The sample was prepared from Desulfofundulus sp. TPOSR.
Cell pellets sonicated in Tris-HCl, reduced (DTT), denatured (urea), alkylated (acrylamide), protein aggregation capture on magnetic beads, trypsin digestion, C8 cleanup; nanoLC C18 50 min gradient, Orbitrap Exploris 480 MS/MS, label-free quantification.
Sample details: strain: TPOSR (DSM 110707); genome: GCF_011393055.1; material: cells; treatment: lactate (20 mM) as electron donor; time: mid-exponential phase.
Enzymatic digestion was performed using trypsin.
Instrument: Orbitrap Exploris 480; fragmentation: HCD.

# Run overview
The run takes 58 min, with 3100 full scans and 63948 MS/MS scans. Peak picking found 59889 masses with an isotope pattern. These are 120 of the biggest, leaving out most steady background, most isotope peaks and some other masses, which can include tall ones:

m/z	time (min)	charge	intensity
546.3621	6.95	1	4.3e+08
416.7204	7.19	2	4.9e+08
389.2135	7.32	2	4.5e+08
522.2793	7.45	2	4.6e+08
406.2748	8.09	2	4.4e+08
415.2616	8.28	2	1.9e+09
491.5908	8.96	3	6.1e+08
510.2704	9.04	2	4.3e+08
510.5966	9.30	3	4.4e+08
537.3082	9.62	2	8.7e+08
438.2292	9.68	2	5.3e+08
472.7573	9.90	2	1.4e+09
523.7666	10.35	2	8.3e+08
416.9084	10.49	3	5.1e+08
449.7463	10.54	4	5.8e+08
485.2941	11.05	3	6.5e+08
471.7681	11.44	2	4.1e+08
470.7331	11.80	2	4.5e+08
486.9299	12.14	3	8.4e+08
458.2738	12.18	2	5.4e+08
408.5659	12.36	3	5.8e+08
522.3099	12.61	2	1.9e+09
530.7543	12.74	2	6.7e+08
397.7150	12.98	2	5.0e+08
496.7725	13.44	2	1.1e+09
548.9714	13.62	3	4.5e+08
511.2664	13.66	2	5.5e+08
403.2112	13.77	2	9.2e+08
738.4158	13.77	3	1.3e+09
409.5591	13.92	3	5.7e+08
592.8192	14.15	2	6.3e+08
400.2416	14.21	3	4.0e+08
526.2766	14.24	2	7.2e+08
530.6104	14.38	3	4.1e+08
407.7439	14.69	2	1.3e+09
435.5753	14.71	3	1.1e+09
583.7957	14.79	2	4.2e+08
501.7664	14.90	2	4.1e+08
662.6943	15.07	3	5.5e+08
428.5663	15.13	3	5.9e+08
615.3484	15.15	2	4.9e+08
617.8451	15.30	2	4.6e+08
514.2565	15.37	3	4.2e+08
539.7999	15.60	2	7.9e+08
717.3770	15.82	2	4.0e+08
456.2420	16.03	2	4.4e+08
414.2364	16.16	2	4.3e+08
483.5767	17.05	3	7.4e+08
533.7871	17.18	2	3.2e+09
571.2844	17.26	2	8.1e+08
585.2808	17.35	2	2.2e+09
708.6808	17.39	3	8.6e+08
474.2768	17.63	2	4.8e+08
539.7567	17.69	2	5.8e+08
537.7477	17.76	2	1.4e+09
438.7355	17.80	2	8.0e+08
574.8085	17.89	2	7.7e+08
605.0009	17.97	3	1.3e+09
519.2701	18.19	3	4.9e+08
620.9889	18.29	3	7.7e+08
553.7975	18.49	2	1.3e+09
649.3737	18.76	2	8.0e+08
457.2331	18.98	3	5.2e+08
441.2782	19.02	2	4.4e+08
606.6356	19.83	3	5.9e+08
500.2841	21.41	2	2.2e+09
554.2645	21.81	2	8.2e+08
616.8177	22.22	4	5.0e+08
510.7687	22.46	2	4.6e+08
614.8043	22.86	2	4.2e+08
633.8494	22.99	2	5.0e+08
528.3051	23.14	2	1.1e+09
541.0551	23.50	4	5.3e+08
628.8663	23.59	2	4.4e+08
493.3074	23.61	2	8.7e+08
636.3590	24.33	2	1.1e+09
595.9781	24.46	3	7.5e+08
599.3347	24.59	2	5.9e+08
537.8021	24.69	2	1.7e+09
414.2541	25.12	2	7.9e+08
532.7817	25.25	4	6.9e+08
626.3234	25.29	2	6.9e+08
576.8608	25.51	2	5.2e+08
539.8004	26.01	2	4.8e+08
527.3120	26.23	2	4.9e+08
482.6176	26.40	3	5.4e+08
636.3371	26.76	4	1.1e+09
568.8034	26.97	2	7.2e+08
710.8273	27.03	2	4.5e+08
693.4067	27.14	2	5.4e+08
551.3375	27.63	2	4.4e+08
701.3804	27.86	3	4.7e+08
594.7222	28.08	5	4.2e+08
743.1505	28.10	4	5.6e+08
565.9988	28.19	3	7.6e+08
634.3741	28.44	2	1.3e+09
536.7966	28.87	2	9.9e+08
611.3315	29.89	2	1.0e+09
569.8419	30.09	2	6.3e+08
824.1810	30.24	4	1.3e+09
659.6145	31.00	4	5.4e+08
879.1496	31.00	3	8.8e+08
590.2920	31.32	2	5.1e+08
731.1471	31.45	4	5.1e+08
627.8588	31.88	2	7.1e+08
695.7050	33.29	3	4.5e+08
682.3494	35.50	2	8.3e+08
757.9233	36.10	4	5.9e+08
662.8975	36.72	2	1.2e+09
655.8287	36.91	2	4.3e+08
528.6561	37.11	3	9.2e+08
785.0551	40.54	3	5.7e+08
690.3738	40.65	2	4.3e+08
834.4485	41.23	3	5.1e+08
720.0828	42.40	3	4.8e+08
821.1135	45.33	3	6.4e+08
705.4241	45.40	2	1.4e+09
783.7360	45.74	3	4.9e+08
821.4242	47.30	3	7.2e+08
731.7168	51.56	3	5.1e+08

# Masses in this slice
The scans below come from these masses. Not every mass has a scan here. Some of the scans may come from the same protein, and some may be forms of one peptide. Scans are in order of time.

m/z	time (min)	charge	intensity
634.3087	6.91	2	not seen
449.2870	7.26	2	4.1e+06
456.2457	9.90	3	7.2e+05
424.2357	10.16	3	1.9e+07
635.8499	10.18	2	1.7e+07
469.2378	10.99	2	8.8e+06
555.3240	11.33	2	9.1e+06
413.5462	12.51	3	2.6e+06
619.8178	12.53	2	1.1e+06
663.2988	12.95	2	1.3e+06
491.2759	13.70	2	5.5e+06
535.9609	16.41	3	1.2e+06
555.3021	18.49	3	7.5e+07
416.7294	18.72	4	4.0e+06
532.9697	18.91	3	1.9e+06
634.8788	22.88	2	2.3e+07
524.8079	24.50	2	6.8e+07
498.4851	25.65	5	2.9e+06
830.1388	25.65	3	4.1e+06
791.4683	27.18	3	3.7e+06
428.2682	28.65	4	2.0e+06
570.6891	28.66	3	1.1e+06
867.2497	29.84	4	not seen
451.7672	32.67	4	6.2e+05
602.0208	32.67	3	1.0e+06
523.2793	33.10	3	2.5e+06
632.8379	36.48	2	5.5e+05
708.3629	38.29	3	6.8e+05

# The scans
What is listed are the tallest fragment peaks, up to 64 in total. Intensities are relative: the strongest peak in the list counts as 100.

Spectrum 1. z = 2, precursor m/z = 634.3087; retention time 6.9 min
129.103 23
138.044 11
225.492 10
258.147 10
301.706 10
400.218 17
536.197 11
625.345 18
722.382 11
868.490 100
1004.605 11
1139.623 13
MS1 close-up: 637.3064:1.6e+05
Identified fragments:
722.382,y6
129.103,y1-H2O
Peptide matches:
  IMDWLADEFK | possible
From: a variant or close relative of Chaperone protein DnaK (dnaK, A0A1M6AB49, Desulfofundulus thermosubterraneus), if the peptide is right

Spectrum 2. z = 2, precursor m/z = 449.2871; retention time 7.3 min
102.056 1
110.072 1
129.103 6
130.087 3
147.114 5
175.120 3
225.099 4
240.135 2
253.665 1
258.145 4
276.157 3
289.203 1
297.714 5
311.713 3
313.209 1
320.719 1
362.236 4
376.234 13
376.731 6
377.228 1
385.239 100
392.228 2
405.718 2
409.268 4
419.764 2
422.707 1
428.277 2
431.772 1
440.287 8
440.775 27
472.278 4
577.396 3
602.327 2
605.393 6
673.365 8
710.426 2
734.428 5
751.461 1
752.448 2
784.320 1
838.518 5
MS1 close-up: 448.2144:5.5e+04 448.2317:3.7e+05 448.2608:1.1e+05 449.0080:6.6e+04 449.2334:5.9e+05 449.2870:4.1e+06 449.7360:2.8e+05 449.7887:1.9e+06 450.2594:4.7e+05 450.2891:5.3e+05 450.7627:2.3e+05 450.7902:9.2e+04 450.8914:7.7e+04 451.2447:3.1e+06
Identified fragments:
147.114,y1 +K
276.157,y2 +E
472.278,y4 +PV
313.209,b2 +RR
311.713,b5++ +IPV
751.461,b6 +E
376.234,b6++
129.103,y1-H2O
130.087,y1-NH3
258.145,y2-H2O
409.268,b3-NH3
253.665,b4-NH3++
605.393,b5-NH3
734.428,b6-NH3
440.775,prec-NH3++
102.056,immonium E
Peptide matches:
  RRIPVEK | possible
From: 3'-phosphate/5'-hydroxy nucleic acid ligase (SAMN02745219_00991, A0A1M6DNX5, Desulfofundulus thermosubterraneus), if the peptide is right

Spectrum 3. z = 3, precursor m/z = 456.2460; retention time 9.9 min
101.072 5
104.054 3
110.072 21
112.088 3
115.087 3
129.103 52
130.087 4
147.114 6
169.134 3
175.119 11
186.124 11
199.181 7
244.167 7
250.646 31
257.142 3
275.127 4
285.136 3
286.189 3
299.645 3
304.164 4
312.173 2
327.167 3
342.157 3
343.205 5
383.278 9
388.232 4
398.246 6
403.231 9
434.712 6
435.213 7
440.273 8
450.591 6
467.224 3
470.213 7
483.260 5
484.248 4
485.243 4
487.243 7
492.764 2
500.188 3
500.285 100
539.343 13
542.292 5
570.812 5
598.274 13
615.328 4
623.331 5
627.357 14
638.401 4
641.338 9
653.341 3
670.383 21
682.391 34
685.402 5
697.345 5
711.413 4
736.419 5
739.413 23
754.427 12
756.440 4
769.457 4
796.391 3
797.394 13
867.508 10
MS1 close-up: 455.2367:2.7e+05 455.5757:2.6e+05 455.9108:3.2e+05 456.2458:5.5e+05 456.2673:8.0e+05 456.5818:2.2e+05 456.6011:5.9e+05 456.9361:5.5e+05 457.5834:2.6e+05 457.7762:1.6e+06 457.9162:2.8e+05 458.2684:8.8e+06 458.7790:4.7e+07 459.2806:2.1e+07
Identified fragments:
147.114,y1 +K
440.273,y3 +HR
539.343,y4 +V
670.383,y5 +M
769.457,y6 +V
615.328,y10++
285.136,b2 +HF
342.157,b3 +G
470.213,b4 +Q
598.274,b5 +Q
299.645,b5++
697.345,b6 +V
129.103,y1-H2O
130.087,y1-NH3
286.189,y2-NH3
257.142,a2
101.072,immonium Q
104.054,immonium M
110.072,immonium H
112.088,immonium R-NH3
Peptide matches:
  HFGQQVMVHRK | confident
From: 3'-phosphate/5'-hydroxy nucleic acid ligase (SAMN02745219_00991, A0A1M6DNX5, Desulfofundulus thermosubterraneus)
Probably co-isolated: ILRPSDGKPVER (3+), giving y1 175.119, y2 304.164, b3 383.278, y3 403.231, y4 500.285, b6 682.391, y6 685.402, b7 739.413, b8 867.508

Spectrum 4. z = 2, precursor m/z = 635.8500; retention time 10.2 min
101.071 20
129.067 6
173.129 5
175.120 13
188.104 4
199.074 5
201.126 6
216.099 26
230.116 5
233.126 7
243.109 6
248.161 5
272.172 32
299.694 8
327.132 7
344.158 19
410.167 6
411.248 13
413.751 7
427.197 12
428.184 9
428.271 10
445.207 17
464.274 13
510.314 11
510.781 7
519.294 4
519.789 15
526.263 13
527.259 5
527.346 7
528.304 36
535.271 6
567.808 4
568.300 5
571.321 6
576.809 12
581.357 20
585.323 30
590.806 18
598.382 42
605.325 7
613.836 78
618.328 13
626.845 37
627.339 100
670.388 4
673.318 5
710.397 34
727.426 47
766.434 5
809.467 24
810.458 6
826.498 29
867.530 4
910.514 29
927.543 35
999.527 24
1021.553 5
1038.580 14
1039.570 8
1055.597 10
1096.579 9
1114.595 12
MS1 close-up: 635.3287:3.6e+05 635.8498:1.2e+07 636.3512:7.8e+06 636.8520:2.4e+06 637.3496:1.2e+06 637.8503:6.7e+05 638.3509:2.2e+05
Identified fragments:
175.120,y1 +R
272.172,y2 +P
428.271,y3 +R
527.346,y4 +V
598.382,y5 +A
299.694,y5++
727.426,y6 +E
826.498,y7 +V
413.751,y7++
927.543,y8 +T
464.274,y8++
1055.597,y9 +Q
528.304,y9++
585.323,y10++ +N
216.099,b2 +TN
344.158,b3 +Q
445.207,b4 +T
673.318,b6 +VE
999.527,b9 +AVR
1096.579,b10 +P
411.248,y3-NH3
510.314,y4-NH3
581.357,y5-NH3
710.397,y6-NH3
809.467,y7-NH3
910.514,y8-NH3
1038.580,y9-NH3
519.294,y9-H2O++
519.789,y9-NH3++
576.809,y10-NH3++
199.074,b2-NH3
327.132,b3-NH3
427.197,b4-H2O
428.184,b4-NH3
526.263,b5-H2O
188.104,a2
626.845,prec-H2O++
627.339,prec-NH3++
173.129,TV-CO internal
201.126,TV internal
230.116,QT internal
243.109,NQ internal
101.071,immonium Q
Peptide matches:
  TNQTVEAVRPR | confident
From: 3'-phosphate/5'-hydroxy nucleic acid ligase (SAMN02745219_00991, A0A1M6DNX5, Desulfofundulus thermosubterraneus)

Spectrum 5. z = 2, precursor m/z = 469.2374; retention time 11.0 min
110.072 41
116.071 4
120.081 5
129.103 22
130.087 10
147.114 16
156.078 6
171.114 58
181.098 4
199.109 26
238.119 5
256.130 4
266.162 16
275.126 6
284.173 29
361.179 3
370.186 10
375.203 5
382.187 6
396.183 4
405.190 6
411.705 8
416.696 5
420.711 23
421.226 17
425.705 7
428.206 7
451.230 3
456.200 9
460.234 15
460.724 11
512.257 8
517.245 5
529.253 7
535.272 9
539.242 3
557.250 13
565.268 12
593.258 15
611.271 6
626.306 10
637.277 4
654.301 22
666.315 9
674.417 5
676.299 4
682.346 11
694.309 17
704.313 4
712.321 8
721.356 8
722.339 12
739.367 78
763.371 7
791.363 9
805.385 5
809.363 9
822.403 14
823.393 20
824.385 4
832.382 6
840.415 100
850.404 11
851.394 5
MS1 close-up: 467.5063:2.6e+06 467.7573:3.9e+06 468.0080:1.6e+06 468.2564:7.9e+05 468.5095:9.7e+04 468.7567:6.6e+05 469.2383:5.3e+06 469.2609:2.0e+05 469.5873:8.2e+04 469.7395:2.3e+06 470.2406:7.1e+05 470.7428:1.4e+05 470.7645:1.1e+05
Identified fragments:
147.114,y1 +K
284.173,y2 +H
535.272,y4 +NH
682.346,y5 +F
739.367,y6 +G
370.186,y6++
840.415,y7 +T
420.711,y7++
199.109,b2 +PT
256.130,b3 +G
517.245,b5 +FN
654.301,b6 +H
791.363,b7 +H
396.183,b7++
129.103,y1-H2O
130.087,y1-NH3
266.162,y2-H2O
722.339,y6-NH3
822.403,y7-H2O
823.393,y7-NH3
411.705,y7-H2O++
181.098,b2-H2O
238.119,b3-H2O
637.277,b6-NH3
171.114,a2
626.306,a6
763.371,a7
460.234,prec-H2O++
460.724,prec-NH3++
275.126,HH internal
456.200,GFNH internal
110.072,immonium H
120.081,immonium F
Peptide matches:
  PTGFNHHK | confident
From: 3'-phosphate/5'-hydroxy nucleic acid ligase (SAMN02745219_00991, A0A1M6DNX5, Desulfofundulus thermosubterraneus)

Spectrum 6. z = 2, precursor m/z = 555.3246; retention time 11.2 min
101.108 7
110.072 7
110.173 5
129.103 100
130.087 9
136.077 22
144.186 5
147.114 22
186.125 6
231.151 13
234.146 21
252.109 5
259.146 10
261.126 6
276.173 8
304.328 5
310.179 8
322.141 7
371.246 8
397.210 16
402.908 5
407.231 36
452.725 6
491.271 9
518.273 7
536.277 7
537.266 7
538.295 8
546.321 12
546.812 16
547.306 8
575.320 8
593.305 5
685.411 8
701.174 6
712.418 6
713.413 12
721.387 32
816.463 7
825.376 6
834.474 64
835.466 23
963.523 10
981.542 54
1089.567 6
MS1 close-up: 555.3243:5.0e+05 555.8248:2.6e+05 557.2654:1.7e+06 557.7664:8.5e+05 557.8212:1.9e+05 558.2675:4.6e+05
Identified fragments:
147.114,y1 +K
310.179,y2 +Y
407.231,y3 +P
536.277,y4 +E
721.387,y6 +GK
834.474,y7 +L
981.542,y8 +F
491.271,y8++
276.173,b2 +KF
963.523,b8
129.103,y1-H2O
130.087,y1-NH3
816.463,y7-H2O
259.146,b2-NH3
371.246,b3-H2O
685.411,b6-H2O
101.108,a1
546.321,prec-H2O++
546.812,prec-NH3++
186.125,GK internal
261.126,PY internal
136.077,immonium Y
Peptide matches:
  KFLGKEPYK | confident
From: Chaperone protein DnaK (dnaK, A0A1M6AB49, Desulfofundulus thermosubterraneus)

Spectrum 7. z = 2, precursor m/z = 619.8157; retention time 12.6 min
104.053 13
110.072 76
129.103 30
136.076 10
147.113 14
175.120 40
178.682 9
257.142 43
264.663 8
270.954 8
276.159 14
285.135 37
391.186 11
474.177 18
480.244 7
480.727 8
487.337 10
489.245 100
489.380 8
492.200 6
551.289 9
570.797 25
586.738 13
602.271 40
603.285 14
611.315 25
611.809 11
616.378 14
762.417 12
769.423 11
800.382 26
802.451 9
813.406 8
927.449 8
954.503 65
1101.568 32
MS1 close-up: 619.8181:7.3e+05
Identified fragments:
175.120,y1 +R
769.423,y6
954.503,y8 +GQ
1101.568,y9 +F
551.289,y9++
285.135,b2 +HF
927.449,b8
257.142,a2
104.053,immonium M
110.072,immonium H
Peptide matches:
  HFGQQVMVHR | confident
From: 3'-phosphate/5'-hydroxy nucleic acid ligase (SAMN02745219_00991, A0A1M6DNX5, Desulfofundulus thermosubterraneus)

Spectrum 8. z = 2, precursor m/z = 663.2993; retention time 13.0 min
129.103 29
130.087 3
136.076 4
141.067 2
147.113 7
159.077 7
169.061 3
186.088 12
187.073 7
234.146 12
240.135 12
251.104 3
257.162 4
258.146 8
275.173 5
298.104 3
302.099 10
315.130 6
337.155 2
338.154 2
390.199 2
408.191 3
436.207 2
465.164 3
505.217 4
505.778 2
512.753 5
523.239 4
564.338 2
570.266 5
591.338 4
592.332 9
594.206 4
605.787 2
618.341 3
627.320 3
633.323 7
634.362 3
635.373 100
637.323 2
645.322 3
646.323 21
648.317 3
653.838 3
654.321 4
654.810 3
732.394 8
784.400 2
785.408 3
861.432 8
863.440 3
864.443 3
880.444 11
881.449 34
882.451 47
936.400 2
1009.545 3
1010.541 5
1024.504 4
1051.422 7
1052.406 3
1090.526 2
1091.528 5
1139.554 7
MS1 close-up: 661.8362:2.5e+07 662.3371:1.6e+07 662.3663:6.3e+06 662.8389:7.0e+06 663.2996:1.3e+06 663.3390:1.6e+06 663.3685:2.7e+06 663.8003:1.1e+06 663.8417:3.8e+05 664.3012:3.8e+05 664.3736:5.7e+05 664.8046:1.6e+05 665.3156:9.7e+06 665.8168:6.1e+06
Identified fragments:
147.113,y1 +K
275.173,y2 +Q
390.199,y3 +D
633.323,y5 +KD
732.394,y6 +V
861.432,y7 +E
1024.504,y8 +Y
512.753,y8++
570.266,y9++ +D
605.787,y10++ +A
187.073,b2 +DA
302.099,b3 +D
465.164,b4 +Y
594.206,b5 +E
936.400,b8 +VKD
1051.422,b9 +D
129.103,y1-H2O
130.087,y1-NH3
257.162,y2-H2O
258.146,y2-NH3
169.061,b2-H2O
159.077,a2
136.076,immonium Y
Peptide matches:
  DADYEVKDDQK | confident
From: Chaperone protein DnaK (dnaK, A0A1M6AB49, Desulfofundulus thermosubterraneus)

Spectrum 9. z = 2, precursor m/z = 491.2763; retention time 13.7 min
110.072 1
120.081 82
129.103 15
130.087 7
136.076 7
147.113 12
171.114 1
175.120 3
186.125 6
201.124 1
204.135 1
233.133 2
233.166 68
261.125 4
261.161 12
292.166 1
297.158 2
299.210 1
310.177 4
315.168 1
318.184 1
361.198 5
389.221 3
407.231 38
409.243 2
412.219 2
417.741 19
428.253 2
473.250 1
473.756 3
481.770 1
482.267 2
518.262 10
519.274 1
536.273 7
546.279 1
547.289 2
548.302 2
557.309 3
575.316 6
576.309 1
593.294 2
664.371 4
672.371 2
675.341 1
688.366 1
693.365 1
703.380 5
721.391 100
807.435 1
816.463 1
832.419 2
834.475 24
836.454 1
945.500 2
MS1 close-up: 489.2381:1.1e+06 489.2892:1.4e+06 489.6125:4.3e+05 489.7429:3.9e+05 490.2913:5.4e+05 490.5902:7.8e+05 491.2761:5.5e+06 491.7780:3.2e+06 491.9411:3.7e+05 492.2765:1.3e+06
Compared with scan 6, the neutral mass is about 128.10 Da lighter. The peaks in common include scan 6's y1, y2, y3, y4, y6 and y7.
Identified fragments:
147.113,y1 +K
310.177,y2 +Y
407.231,y3 +P
536.273,y4 +E
664.371,y5 +K
721.391,y6 +G
361.198,y6++
834.475,y7 +L
417.741,y7++
261.161,b2 +FL
318.184,b3 +G
575.316,b5 +KE
672.371,b6 +P
129.103,y1-H2O
130.087,y1-NH3
292.166,y2-H2O
389.221,y3-H2O
518.262,y4-H2O
703.380,y6-H2O
816.463,y7-H2O
557.309,b5-H2O
233.166,a2
482.267,prec-H2O++
171.114,LG internal
186.125,GK internal
261.125,PY internal
297.158,GKE-H2O internal
299.210,LGK internal
315.168,GKE internal
412.219,GKEP internal
428.253,LGKE internal
120.081,immonium F
136.076,immonium Y
Peptide matches:
  FLGKEPYK | confident
From: Chaperone protein DnaK (dnaK, A0A1M6AB49, Desulfofundulus thermosubterraneus)

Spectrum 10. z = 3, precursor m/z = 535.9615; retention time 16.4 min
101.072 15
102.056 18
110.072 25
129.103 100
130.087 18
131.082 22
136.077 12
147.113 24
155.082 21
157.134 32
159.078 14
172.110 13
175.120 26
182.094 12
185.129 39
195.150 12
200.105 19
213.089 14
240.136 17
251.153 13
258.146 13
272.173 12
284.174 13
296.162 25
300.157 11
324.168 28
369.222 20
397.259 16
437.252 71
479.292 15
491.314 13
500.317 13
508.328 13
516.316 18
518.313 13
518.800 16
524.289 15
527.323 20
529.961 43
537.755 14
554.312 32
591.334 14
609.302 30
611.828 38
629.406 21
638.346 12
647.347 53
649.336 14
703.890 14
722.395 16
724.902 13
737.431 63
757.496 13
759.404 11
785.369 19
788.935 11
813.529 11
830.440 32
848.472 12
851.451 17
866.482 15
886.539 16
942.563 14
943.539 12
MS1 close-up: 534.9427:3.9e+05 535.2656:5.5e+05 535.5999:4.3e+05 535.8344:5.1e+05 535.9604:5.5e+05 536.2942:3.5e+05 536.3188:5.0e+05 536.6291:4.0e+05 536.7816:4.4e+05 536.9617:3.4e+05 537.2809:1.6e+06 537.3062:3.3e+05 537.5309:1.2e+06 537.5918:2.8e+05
Identified fragments:
147.113,y1 +K
284.174,y2 +H
397.259,y3 +I
737.431,y6 +PKD
369.222,y6++
866.482,y7 +E
518.800,y9++ +GL
554.312,y10++ +A
611.828,y11++ +D
647.347,y12++ +A
703.890,y13++ +L
200.105,b2 +QA
129.103,y1-H2O
130.087,y1-NH3
848.472,y7-H2O
638.346,y12-H2O++
182.094,b2-H2O
296.162,b3-NH3
609.302,b7-H2O
722.395,b8-H2O
101.072,a1
172.110,a2
529.961,prec-H2O+++
300.157,LAD internal
102.056,immonium E
110.072,immonium H
Peptide matches:
  QALADAGLEPKDIHK | confident
From: Chaperone protein DnaK (dnaK, A0A1M6AB49, Desulfofundulus thermosubterraneus)

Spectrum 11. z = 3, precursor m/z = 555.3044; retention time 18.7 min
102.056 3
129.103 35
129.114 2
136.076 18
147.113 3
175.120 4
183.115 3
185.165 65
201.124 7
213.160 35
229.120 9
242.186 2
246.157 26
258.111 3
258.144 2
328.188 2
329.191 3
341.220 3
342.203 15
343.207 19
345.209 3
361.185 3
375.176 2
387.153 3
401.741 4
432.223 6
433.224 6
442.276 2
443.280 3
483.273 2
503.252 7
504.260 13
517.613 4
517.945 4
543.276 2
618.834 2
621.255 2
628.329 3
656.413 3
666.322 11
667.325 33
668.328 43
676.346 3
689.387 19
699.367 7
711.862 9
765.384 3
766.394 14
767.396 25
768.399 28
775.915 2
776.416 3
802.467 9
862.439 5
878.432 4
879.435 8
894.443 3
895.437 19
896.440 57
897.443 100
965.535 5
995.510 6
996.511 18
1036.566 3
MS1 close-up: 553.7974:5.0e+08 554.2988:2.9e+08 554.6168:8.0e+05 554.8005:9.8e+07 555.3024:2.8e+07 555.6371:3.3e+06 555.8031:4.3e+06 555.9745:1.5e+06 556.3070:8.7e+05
Identified fragments:
147.113,y1 +K
689.387,y6
802.467,y7 +L
401.741,y7++
965.535,y8 +Y
483.273,y8++
1036.566,y9 +A
618.834,y11++ +AE
676.346,y12++ +D
711.862,y13++ +A
775.915,y14++ +K
517.613,y14+++
242.186,b2 +LK
628.329,b6
699.367,b7 +A
862.439,b8 +Y
129.103,y1-H2O
258.144,y2-H2O
667.325,y12-H2O++
767.396,y14-NH3++
258.111,ADA internal
387.153,ADAE internal
102.056,immonium E
136.076,immonium Y
517.945,y14+++ isotope
776.416,y14++ isotope
Peptide matches:
  LKADAEAYLGEKVEK | confident
From: Chaperone protein DnaK (dnaK, A0A1M6AB49, Desulfofundulus thermosubterraneus)

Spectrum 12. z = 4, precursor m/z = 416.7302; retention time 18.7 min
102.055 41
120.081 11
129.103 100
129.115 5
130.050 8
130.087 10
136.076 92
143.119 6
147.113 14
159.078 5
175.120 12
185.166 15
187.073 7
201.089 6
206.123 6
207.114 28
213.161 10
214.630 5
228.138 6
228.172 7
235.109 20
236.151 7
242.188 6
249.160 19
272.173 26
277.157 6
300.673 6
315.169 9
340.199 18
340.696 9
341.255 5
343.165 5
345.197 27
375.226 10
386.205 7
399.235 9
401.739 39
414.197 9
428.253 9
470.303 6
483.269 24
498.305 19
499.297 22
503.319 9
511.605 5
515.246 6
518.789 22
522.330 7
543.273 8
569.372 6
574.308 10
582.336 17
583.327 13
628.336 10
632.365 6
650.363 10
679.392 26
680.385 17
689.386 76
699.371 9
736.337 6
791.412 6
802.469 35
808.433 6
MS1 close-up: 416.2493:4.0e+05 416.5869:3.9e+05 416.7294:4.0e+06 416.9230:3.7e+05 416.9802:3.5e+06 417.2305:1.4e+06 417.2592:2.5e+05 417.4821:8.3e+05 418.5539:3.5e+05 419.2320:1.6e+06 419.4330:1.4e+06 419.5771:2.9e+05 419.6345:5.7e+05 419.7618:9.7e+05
Same neutral mass as scan 11, at another charge and at about the same time. Shared peaks include that scan's b2, b6, b7, y1, y6, y7, y7++ and y8++.
Identified fragments:
147.113,y1 +K
375.226,y3 +VE
503.319,y4 +K
632.365,y5 +E
689.386,y6 +G
345.197,y6++
802.469,y7 +L
401.739,y7++
483.269,y8++ +Y
518.789,y9++ +A
242.188,b2 +LK
428.253,b4 +AD
214.630,b4++
628.336,b6 +AE
699.371,b7 +A
129.103,y1-H2O
130.087,y1-NH3
574.308,y10-H2O++
159.078,AD-CO internal
187.073,AD internal
201.089,AE internal
207.114,AY-CO internal
228.172,KV internal
235.109,AY internal
249.160,YL-CO internal
277.157,YL internal
315.169,KAD internal
386.205,KADA internal
102.055,immonium E
136.076,immonium Y
Peptide matches:
  LKADAEAYLGEKVEK | confident
From: Chaperone protein DnaK (dnaK, A0A1M6AB49, Desulfofundulus thermosubterraneus)

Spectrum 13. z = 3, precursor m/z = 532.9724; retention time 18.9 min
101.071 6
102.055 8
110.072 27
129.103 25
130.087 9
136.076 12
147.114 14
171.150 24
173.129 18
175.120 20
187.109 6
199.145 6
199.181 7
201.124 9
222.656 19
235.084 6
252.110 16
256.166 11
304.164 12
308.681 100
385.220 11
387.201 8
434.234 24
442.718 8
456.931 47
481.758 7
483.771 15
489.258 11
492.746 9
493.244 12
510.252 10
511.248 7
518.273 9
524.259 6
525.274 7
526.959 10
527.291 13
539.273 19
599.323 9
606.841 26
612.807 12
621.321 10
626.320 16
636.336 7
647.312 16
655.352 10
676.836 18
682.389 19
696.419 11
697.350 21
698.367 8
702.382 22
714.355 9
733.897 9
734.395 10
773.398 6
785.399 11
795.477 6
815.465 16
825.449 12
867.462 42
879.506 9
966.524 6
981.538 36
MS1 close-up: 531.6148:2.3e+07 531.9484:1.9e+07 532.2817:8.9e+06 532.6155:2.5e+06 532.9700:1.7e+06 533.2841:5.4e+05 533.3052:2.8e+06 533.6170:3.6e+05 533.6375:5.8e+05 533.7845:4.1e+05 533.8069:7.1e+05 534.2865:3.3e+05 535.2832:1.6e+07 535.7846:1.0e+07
Identified fragments:
175.120,y1 +R
222.656,y3++ +RL
308.681,y5++ +GD
606.841,y11++
456.931,y12+++ +R
385.220,b3 +LDR
682.389,b6 +PTV
795.477,b7 +L
981.538,b9 +AD
655.352,b12++ +GDR
599.323,y5-NH3
714.355,y6-NH3
785.399,y7-NH3
733.897,y13-NH3++
201.124,a2
526.959,prec-H2O+++
527.291,prec-NH3+++
734.395,y13-NH3++ isotope
Peptide matches:
  LDRPTVLADGDRLR | probable
From: Forkhead associated (FHA) domain, binds pSer, pThr, pTyr (SAMN02745219_00463, A0A1M6BPF0, Desulfofundulus thermosubterraneus)

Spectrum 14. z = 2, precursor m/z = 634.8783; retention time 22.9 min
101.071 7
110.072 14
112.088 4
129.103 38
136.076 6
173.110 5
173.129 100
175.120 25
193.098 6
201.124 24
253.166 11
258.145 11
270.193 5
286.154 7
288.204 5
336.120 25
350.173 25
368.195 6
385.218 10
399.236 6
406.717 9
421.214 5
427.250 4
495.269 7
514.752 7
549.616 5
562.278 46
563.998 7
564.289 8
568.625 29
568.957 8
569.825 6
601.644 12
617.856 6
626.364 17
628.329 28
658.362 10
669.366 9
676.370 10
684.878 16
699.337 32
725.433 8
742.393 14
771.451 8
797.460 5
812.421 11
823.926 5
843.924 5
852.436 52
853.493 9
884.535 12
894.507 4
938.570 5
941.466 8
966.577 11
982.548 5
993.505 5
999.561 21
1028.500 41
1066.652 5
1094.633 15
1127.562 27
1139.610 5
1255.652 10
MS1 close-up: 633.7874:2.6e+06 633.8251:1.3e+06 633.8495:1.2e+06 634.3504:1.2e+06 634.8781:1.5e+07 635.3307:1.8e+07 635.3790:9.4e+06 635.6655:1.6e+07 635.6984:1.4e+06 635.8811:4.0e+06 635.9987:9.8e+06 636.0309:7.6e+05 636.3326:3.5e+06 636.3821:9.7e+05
Identified fragments:
175.120,y1 +R
658.362,y5
771.451,y6 +L
884.535,y7 +I
999.561,y8 +D
270.193,b2 +LR
385.218,b3 +D
725.433,b6 +ILN
853.493,b7 +Q
427.250,b7++
966.577,b8 +I
1094.633,b9 +Q
286.154,y2-NH3
399.236,y3-NH3
569.825,y9-NH3++
253.166,b2-NH3
368.195,b3-NH3
626.364,prec-NH3++
101.071,immonium Q
112.088,immonium R-NH3
Peptide matches:
  LRDILNQIQR | confident
From: 3'-phosphate/5'-hydroxy nucleic acid ligase (SAMN02745219_00991, A0A1M6DNX5, Desulfofundulus thermosubterraneus)

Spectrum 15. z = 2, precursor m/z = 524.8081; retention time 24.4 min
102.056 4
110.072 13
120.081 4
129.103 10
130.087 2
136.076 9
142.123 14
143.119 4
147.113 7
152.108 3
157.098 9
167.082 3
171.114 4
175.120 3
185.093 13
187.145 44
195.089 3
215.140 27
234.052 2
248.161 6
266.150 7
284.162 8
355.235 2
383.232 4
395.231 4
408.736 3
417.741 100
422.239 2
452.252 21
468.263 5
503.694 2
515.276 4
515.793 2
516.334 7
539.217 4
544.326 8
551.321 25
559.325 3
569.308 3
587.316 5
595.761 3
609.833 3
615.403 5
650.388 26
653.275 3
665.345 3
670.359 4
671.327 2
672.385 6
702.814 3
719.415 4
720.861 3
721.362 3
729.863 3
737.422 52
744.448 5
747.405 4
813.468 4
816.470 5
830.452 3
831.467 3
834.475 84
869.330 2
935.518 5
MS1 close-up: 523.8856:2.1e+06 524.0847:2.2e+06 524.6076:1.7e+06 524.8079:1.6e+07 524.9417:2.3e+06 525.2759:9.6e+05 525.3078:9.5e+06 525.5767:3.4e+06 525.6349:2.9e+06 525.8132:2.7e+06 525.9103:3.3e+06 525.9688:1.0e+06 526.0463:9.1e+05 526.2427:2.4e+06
Identified fragments:
147.113,y1 +K
248.161,y2 +T
395.231,y3 +F
452.252,y4 +G
551.321,y5 +V
650.388,y6 +V
737.422,y7 +S
834.475,y8 +P
417.741,y8++
935.518,y9 +T
468.263,y9++
215.140,b2 +IT
129.103,y1-H2O
130.087,y1-NH3
719.415,y7-H2O
816.470,y8-H2O
408.736,y8-H2O++
187.145,a2
157.098,VG internal
167.082,PS-H2O internal
185.093,PS internal
266.150,PSV-H2O internal
284.162,PSV internal
383.232,PSVV internal
120.081,immonium F
Peptide matches:
  ITPSVVGFTK | confident
From: Chaperone protein DnaK (dnaK, A0A1M6AB49, Desulfofundulus thermosubterraneus)

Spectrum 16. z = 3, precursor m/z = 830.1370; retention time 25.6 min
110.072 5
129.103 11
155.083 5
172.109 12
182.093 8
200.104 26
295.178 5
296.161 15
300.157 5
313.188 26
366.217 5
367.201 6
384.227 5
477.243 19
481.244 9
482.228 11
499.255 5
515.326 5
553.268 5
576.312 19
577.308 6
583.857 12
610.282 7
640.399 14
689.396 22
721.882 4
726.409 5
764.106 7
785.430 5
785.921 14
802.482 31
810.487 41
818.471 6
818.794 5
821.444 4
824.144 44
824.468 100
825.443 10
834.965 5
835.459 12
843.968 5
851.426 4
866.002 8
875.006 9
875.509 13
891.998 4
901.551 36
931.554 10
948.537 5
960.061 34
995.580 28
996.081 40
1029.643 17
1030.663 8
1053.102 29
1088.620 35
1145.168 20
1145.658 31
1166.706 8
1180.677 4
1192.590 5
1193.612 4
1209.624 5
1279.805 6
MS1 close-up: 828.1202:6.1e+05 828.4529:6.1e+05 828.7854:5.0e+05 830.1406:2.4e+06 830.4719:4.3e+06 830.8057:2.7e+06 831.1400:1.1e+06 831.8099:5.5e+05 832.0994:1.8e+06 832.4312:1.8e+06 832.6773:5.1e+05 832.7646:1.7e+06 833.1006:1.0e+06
Identified fragments:
477.243,y5
576.312,y6 +V
689.396,y7 +L
802.482,y8 +I
901.551,y9 +V
1029.643,y10 +K
515.326,y10++
1166.706,y11 +H
583.857,y11++
1279.805,y12 +I
640.399,y12++
810.487,y15++ +PKD
875.006,y16++ +E
931.554,y17++ +L
960.061,y18++ +G
995.580,y19++ +A
1053.102,y20++ +D
1088.620,y21++ +A
1145.168,y22++ +L
1180.677,y23++ +A
200.104,b2 +QA
313.188,b3 +L
384.227,b4 +A
499.255,b5 +D
1209.624,b12
843.968,b16++
866.002,y16-H2O++
182.093,b2-H2O
295.178,b3-H2O
296.161,b3-NH3
366.217,b4-H2O
367.201,b4-NH3
481.244,b5-H2O
482.228,b5-NH3
553.268,b6-NH3
610.282,b7-NH3
851.426,b9-H2O
1192.590,b12-NH3
785.430,b15-H2O++
785.921,b15-NH3++
834.965,b16-H2O++
835.459,b16-NH3++
891.998,b17-NH3++
948.537,b18-NH3++
172.109,a2
824.144,prec-H2O+++
824.468,prec-NH3+++
300.157,LAD internal
110.072,immonium H
875.509,y16++ isotope
996.081,y19++ isotope
Peptide matches:
  QALADAGLEPKDIHKVILVGGSTR | possible
  QALADAGLEPKDIHKVLLVGGSTR | possible
The I/L forms fit the peaks equally well.
From: Chaperone protein DnaK (dnaK, A0A1M6AB49, Desulfofundulus thermosubterraneus)

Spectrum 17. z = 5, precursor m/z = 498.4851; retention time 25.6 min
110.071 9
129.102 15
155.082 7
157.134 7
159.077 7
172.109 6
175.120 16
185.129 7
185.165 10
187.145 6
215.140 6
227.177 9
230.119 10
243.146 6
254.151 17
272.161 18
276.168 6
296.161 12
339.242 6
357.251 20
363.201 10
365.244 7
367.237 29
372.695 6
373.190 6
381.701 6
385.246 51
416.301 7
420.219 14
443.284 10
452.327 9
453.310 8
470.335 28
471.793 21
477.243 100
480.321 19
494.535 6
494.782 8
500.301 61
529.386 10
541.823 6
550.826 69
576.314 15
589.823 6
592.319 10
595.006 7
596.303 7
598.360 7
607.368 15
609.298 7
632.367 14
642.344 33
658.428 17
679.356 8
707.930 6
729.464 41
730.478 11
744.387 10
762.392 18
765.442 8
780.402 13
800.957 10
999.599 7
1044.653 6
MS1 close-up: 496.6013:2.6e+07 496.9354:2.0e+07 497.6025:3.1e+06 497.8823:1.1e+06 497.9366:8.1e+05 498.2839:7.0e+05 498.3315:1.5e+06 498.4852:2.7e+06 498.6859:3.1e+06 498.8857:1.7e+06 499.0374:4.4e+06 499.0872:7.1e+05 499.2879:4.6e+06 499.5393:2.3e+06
Identified fragments:
175.120,y1 +R
276.168,y2 +T
363.201,y3 +S
420.219,y4 +G
477.243,y5 +G
576.314,y6 +V
230.119,y5-H2O++
296.161,b3-NH3
609.298,b7-H2O
596.303,b12-H2O++
172.109,a2
110.071,immonium H
Peptide matches:
  QALADAGLEPKDIHKVILVGGSTR | possible
  QALADAGLEPKDIHKVLLVGGSTR | possible
The I/L forms fit the peaks equally well.
From: Chaperone protein DnaK (dnaK, A0A1M6AB49, Desulfofundulus thermosubterraneus)

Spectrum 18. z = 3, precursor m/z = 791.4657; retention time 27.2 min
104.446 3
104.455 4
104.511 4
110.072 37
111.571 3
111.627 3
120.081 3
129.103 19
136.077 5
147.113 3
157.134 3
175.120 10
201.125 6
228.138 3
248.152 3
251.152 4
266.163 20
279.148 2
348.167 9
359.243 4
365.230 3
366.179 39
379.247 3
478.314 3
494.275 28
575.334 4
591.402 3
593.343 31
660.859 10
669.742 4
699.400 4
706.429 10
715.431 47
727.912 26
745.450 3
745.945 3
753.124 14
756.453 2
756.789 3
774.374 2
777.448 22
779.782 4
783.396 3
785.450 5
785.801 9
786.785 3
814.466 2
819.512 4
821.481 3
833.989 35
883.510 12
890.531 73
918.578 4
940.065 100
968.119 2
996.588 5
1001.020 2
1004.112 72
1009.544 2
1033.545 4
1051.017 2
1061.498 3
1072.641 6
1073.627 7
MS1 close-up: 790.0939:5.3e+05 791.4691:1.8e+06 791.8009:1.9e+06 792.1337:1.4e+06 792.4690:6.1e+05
Identified fragments:
175.120,y1 +R
359.243,y3 +AI
883.510,y8
996.588,y9 +I
699.400,y13++
727.912,y14++ +G
777.448,y15++ +V
833.989,y16++ +L
890.531,y17++ +I
940.065,y18++ +V
1004.112,y19++ +K
669.742,y19+++
1072.641,y20++ +H
715.431,y20+++
753.124,y21+++ +I
366.179,b3 +DIH
494.275,b4 +K
593.343,b5 +V
706.429,b6 +I
819.512,b7 +L
918.578,b8 +V
745.450,b14++
348.167,b3-H2O
575.334,b5-H2O
201.125,a2
228.138,VQ internal
251.152,IH internal
266.163,HK internal
365.230,HKV internal
379.247,IHK internal
478.314,IHKV internal
110.072,immonium H
Peptide matches:
  DIHKVILVGGSTRIPAVQEAIR | possible
  DIHKVLLVGGSTRIPAVQEAIR | possible
The I/L forms fit the peaks equally well.
From: Chaperone protein DnaK (dnaK, A0A1M6AB49, Desulfofundulus thermosubterraneus)

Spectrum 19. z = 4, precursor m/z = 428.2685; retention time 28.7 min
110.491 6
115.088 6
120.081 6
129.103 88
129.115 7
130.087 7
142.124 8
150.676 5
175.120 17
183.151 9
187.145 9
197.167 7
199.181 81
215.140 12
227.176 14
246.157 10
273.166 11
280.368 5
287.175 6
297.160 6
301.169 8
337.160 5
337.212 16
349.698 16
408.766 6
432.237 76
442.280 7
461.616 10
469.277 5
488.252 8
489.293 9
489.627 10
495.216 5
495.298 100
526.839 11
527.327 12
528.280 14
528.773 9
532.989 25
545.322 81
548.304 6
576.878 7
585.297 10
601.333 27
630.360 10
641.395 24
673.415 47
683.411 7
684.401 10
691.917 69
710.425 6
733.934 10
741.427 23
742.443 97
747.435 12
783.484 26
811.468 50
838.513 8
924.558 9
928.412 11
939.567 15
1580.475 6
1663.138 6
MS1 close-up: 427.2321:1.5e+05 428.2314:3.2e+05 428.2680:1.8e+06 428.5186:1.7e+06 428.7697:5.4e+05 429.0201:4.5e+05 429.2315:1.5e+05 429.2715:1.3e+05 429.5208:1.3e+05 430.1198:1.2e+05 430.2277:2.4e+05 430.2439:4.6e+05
Identified fragments:
175.120,y1 +R
246.157,y2 +A
432.237,y3 +W
545.322,y4 +I
273.166,y4++
673.415,y5 +K
337.212,y5++
442.280,y7++ +PI
576.878,y9++ +RL
641.395,y10++ +E
691.917,y11++ +T
461.616,y11+++
742.443,y12++ +T
495.298,y12+++
532.989,y13+++ +I
227.176,b2 +II
924.558,b8
683.411,y11-NH3++
733.934,y12-NH3++
199.181,a2
187.145,IT-CO internal
215.140,IT internal
488.252,TTER internal
129.115,immonium R
Peptide matches:
  IITTERLPIKIWAR | confident
From: 3'-phosphate/5'-hydroxy nucleic acid ligase (SAMN02745219_00991, A0A1M6DNX5, Desulfofundulus thermosubterraneus)

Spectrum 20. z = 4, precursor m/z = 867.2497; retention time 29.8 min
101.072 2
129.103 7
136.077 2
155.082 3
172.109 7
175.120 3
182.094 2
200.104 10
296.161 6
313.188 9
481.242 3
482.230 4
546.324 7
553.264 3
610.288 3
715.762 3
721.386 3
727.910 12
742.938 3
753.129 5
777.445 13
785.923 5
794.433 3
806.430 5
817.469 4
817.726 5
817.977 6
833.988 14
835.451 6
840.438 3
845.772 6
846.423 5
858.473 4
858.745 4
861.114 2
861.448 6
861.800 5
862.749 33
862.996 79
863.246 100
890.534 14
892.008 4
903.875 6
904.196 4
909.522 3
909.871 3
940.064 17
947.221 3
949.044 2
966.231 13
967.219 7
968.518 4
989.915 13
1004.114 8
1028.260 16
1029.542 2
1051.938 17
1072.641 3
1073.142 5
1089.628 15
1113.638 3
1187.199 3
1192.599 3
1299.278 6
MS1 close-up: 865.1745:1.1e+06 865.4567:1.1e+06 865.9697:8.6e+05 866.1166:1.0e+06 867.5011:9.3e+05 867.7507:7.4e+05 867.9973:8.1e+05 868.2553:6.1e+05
Identified fragments:
175.120,y1 +R
727.910,y14++
777.445,y15++ +V
833.988,y16++ +L
890.534,y17++ +I
940.064,y18++ +V
1004.114,y19++ +K
1072.641,y20++ +H
753.129,y21+++ +I
1299.278,y24++ +PKD
909.522,y25+++ +E
947.221,y26+++ +L
966.231,y27+++ +G
989.915,y28+++ +A
1028.260,y29+++ +D
1051.938,y30+++ +A
1089.628,y31+++ +L
817.469,y31++++
200.104,b2 +QA
313.188,b3 +L
794.433,b15++
182.094,b2-H2O
296.161,b3-NH3
481.242,b5-H2O
482.230,b5-NH3
553.264,b6-NH3
610.288,b7-NH3
1192.599,b12-NH3
721.386,b14-H2O++
785.923,b15-NH3++
835.451,b16-NH3++
892.008,b17-NH3++
101.072,a1
172.109,a2
862.749,prec-H2O++++
862.996,prec-NH3++++
817.726,y31++++ isotope
817.977,y31++++ 2nd isotope
863.246,prec-NH3++++ isotope
1073.142,y20++ isotope
Peptide matches:
  QALADAGLEPKDIHKVILVGGSTRIPAVQEAIR | possible
  QALADAGLEPKDIHKVLLVGGSTRIPAVQEAIR | possible
The I/L forms fit the peaks equally well.
From: Chaperone protein DnaK (dnaK, A0A1M6AB49, Desulfofundulus thermosubterraneus)

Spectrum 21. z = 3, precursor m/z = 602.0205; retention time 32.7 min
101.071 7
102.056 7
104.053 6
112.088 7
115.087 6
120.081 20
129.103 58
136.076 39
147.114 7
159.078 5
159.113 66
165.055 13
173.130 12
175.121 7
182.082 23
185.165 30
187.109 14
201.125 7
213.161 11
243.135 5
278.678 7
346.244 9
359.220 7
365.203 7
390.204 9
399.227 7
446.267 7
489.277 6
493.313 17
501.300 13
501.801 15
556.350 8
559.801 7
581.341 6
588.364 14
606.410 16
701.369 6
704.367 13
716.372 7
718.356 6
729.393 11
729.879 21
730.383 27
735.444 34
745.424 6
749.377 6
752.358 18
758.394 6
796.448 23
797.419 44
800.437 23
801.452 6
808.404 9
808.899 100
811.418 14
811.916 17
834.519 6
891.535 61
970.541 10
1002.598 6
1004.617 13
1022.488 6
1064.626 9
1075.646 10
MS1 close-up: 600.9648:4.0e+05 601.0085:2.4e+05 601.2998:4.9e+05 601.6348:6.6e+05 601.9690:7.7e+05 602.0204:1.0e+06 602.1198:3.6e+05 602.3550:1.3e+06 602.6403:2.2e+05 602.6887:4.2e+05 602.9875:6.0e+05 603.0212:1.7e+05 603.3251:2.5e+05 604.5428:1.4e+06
Identified fragments:
147.114,y1 +K
346.244,y3 +KA
493.313,y4 +F
735.444,y6 +EL
834.519,y7 +V
891.535,y8 +G
446.267,y8++
1004.617,y9 +L
1075.646,y10 +A
796.448,y14++
213.161,b2 +VI
729.393,b6
365.203,b6++
800.437,b7 +A
970.541,b9 +LG
129.103,y1-H2O
201.125,y2-NH3
359.220,y6-H2O++
185.165,a2
390.204,ELF internal
399.227,LGVE internal
101.071,immonium Q
102.056,immonium E
104.053,immonium M
120.081,immonium F
Peptide matches:
  VIKEMQALGVELFKAK | confident
From: 3'-phosphate/5'-hydroxy nucleic acid ligase (SAMN02745219_00991, A0A1M6DNX5, Desulfofundulus thermosubterraneus)

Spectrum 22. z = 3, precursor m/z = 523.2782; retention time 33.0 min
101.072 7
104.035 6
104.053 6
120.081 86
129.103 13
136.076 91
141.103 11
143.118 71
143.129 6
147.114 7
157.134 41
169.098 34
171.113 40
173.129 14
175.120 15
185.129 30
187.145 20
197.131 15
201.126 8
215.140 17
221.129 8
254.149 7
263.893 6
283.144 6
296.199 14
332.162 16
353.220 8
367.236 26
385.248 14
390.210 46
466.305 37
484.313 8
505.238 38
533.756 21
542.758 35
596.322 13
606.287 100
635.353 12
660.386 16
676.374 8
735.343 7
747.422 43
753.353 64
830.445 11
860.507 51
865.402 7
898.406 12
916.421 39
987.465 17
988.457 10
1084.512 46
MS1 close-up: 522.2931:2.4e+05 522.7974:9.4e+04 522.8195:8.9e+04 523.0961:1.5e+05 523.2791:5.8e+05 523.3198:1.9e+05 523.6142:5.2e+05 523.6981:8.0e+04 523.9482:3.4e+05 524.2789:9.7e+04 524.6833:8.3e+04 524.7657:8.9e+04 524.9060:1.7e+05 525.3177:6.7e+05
Identified fragments:
175.120,y1 +R
390.210,y3 +SQ
505.238,y4 +D
606.287,y5 +T
753.353,y6 +F
916.421,y7 +Y
987.465,y8 +A
1084.512,y9 +P
542.758,y9++
171.113,b2 +AV
385.248,b4 +IT
484.313,b5 +V
735.343,y6-H2O
898.406,y7-H2O
533.756,y9-H2O++
367.236,b4-H2O
466.305,b5-H2O
143.118,a2
141.103,PA-CO internal
169.098,PA internal
187.145,IT-CO internal
197.131,VP internal
215.140,IT internal
332.162,PAY internal
101.072,immonium Q
120.081,immonium F
136.076,immonium Y
Peptide matches:
  AVITVPAYFTDSQR | confident
From: Chaperone protein DnaK (dnaK, A0A1M6AB49, Desulfofundulus thermosubterraneus)

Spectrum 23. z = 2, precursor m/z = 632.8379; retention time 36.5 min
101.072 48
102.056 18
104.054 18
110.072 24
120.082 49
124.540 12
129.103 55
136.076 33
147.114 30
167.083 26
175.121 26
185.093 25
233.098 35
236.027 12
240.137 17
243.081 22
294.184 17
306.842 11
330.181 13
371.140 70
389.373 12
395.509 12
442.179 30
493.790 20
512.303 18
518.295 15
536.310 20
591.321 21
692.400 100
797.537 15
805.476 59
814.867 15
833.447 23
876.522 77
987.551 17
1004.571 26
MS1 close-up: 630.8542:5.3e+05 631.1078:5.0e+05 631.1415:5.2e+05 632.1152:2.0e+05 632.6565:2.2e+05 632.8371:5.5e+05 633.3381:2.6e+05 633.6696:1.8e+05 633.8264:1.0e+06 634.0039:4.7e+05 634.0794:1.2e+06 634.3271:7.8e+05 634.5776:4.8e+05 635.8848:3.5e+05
Identified fragments:
147.114,y1 +K
294.184,y2 +F
536.310,y4 +EL
692.400,y6 +GV
805.476,y7 +L
876.522,y8 +A
1004.571,y9 +Q
129.103,y1-H2O
518.295,y4-H2O
987.551,y9-NH3
493.790,y9-H2O++
243.081,b2-H2O
371.140,b3-H2O
442.179,b4-H2O
102.056,a1
233.098,a2
101.072,immonium Q
104.054,immonium M
120.082,immonium F
Peptide matches:
  EMQALGVELFK | confident
From: 3'-phosphate/5'-hydroxy nucleic acid ligase (SAMN02745219_00991, A0A1M6DNX5, Desulfofundulus thermosubterraneus)

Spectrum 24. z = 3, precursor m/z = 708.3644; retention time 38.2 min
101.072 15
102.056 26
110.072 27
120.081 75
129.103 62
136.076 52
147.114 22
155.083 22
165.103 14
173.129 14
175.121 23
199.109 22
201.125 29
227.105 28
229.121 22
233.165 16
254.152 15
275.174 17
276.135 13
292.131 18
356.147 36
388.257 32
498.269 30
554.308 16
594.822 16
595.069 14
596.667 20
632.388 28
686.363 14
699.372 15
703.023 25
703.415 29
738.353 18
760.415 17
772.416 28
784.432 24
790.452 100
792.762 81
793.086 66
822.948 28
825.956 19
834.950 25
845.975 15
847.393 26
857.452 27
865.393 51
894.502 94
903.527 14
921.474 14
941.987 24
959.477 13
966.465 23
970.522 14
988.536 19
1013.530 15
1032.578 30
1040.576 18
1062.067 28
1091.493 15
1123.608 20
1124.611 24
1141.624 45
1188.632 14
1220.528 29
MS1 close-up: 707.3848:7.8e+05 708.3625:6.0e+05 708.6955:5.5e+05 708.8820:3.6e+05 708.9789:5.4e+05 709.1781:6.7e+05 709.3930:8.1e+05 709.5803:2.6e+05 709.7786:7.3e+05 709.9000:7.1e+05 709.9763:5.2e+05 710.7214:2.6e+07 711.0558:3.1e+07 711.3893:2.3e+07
Identified fragments:
147.114,y1 +K
275.174,y2 +Q
388.257,y3 +L
632.388,y5 +MI
703.415,y6 +A
790.452,y7 +S
903.527,y8 +I
1032.578,y9 +E
229.121,b2 +ID
865.393,b7
1091.493,b9 +PE
1220.528,b10 +E
129.103,y1-H2O
847.393,b7-H2O
201.125,a2
356.147,PEE internal
101.072,immonium Q
102.056,immonium E
136.076,immonium Y
Peptide matches:
  IDDKEYTPEEISAMILQK | confident
From: Chaperone protein DnaK (dnaK, A0A1M6AB49, Desulfofundulus thermosubterraneus)

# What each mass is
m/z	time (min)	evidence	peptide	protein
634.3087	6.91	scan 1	IMDWLADEFK (uncertain)	a variant or close relative of dnaK, if the peptide is right
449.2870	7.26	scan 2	RRIPVEK (uncertain)	3'-phosphate/5'-hydroxy nucleic acid ligase (A0A1M6DNX5), if the peptide is right
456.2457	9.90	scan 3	HFGQQVMVHRK	3'-phosphate/5'-hydroxy nucleic acid ligase (A0A1M6DNX5)
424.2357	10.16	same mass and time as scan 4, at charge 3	TNQTVEAVRPR	3'-phosphate/5'-hydroxy nucleic acid ligase (A0A1M6DNX5)
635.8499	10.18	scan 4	TNQTVEAVRPR	3'-phosphate/5'-hydroxy nucleic acid ligase (A0A1M6DNX5)
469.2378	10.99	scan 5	PTGFNHHK	3'-phosphate/5'-hydroxy nucleic acid ligase (A0A1M6DNX5)
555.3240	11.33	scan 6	KFLGKEPYK	dnaK
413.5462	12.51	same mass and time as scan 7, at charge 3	HFGQQVMVHR	3'-phosphate/5'-hydroxy nucleic acid ligase (A0A1M6DNX5)
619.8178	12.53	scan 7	HFGQQVMVHR	3'-phosphate/5'-hydroxy nucleic acid ligase (A0A1M6DNX5)
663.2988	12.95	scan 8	DADYEVKDDQK	dnaK
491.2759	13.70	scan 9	FLGKEPYK	dnaK
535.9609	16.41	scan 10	QALADAGLEPKDIHK	dnaK
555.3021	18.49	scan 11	LKADAEAYLGEKVEK	dnaK
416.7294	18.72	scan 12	LKADAEAYLGEKVEK	dnaK
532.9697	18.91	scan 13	LDRPTVLADGDRLR	Forkhead associated (FHA) domain, binds pSer, pThr, pTyr (A0A1M6BPF0)
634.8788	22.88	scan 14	LRDILNQIQR	3'-phosphate/5'-hydroxy nucleic acid ligase (A0A1M6DNX5)
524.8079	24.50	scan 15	ITPSVVGFTK	dnaK
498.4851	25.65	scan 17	QALADAGLEPKDIHKVILVGGSTR (I or L uncertain)	dnaK
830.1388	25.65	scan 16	QALADAGLEPKDIHKVILVGGSTR (I or L uncertain)	dnaK
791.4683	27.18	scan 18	DIHKVILVGGSTRIPAVQEAIR (I or L uncertain)	dnaK
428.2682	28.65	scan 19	IITTERLPIKIWAR	3'-phosphate/5'-hydroxy nucleic acid ligase (A0A1M6DNX5)
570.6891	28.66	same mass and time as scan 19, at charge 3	IITTERLPIKIWAR	3'-phosphate/5'-hydroxy nucleic acid ligase (A0A1M6DNX5)
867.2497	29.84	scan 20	QALADAGLEPKDIHKVILVGGSTRIPAVQEAIR (I or L uncertain)	dnaK
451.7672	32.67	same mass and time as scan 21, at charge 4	VIKEMQALGVELFKAK	3'-phosphate/5'-hydroxy nucleic acid ligase (A0A1M6DNX5)
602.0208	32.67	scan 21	VIKEMQALGVELFKAK	3'-phosphate/5'-hydroxy nucleic acid ligase (A0A1M6DNX5)
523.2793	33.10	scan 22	AVITVPAYFTDSQR	dnaK
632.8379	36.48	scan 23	EMQALGVELFK	3'-phosphate/5'-hydroxy nucleic acid ligase (A0A1M6DNX5)
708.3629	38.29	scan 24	IDDKEYTPEEISAMILQK	dnaK

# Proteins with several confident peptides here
- Scans 3, 4, 5, 7, 14, 19, 21 and 23: 8 peptides of 3'-phosphate/5'-hydroxy nucleic acid ligase (SAMN02745219_00991, A0A1M6DNX5, Desulfofundulus thermosubterraneus). These scans cover residues 3-16, 81-101, 104-111, 263-273 and 329-344 of its 384 residues. Scan 2 may belong here too.
- Scans 6, 8, 9, 10, 11, 12, 15, 16, 17, 18, 20, 22 and 24: 11 peptides of Chaperone protein DnaK (dnaK, A0A1M6AB49, Desulfofundulus thermosubterraneus). These scans cover residues 35-44, 81-127, 293-334 and 598-608 of its 608 residues. Scan 1 may belong here too.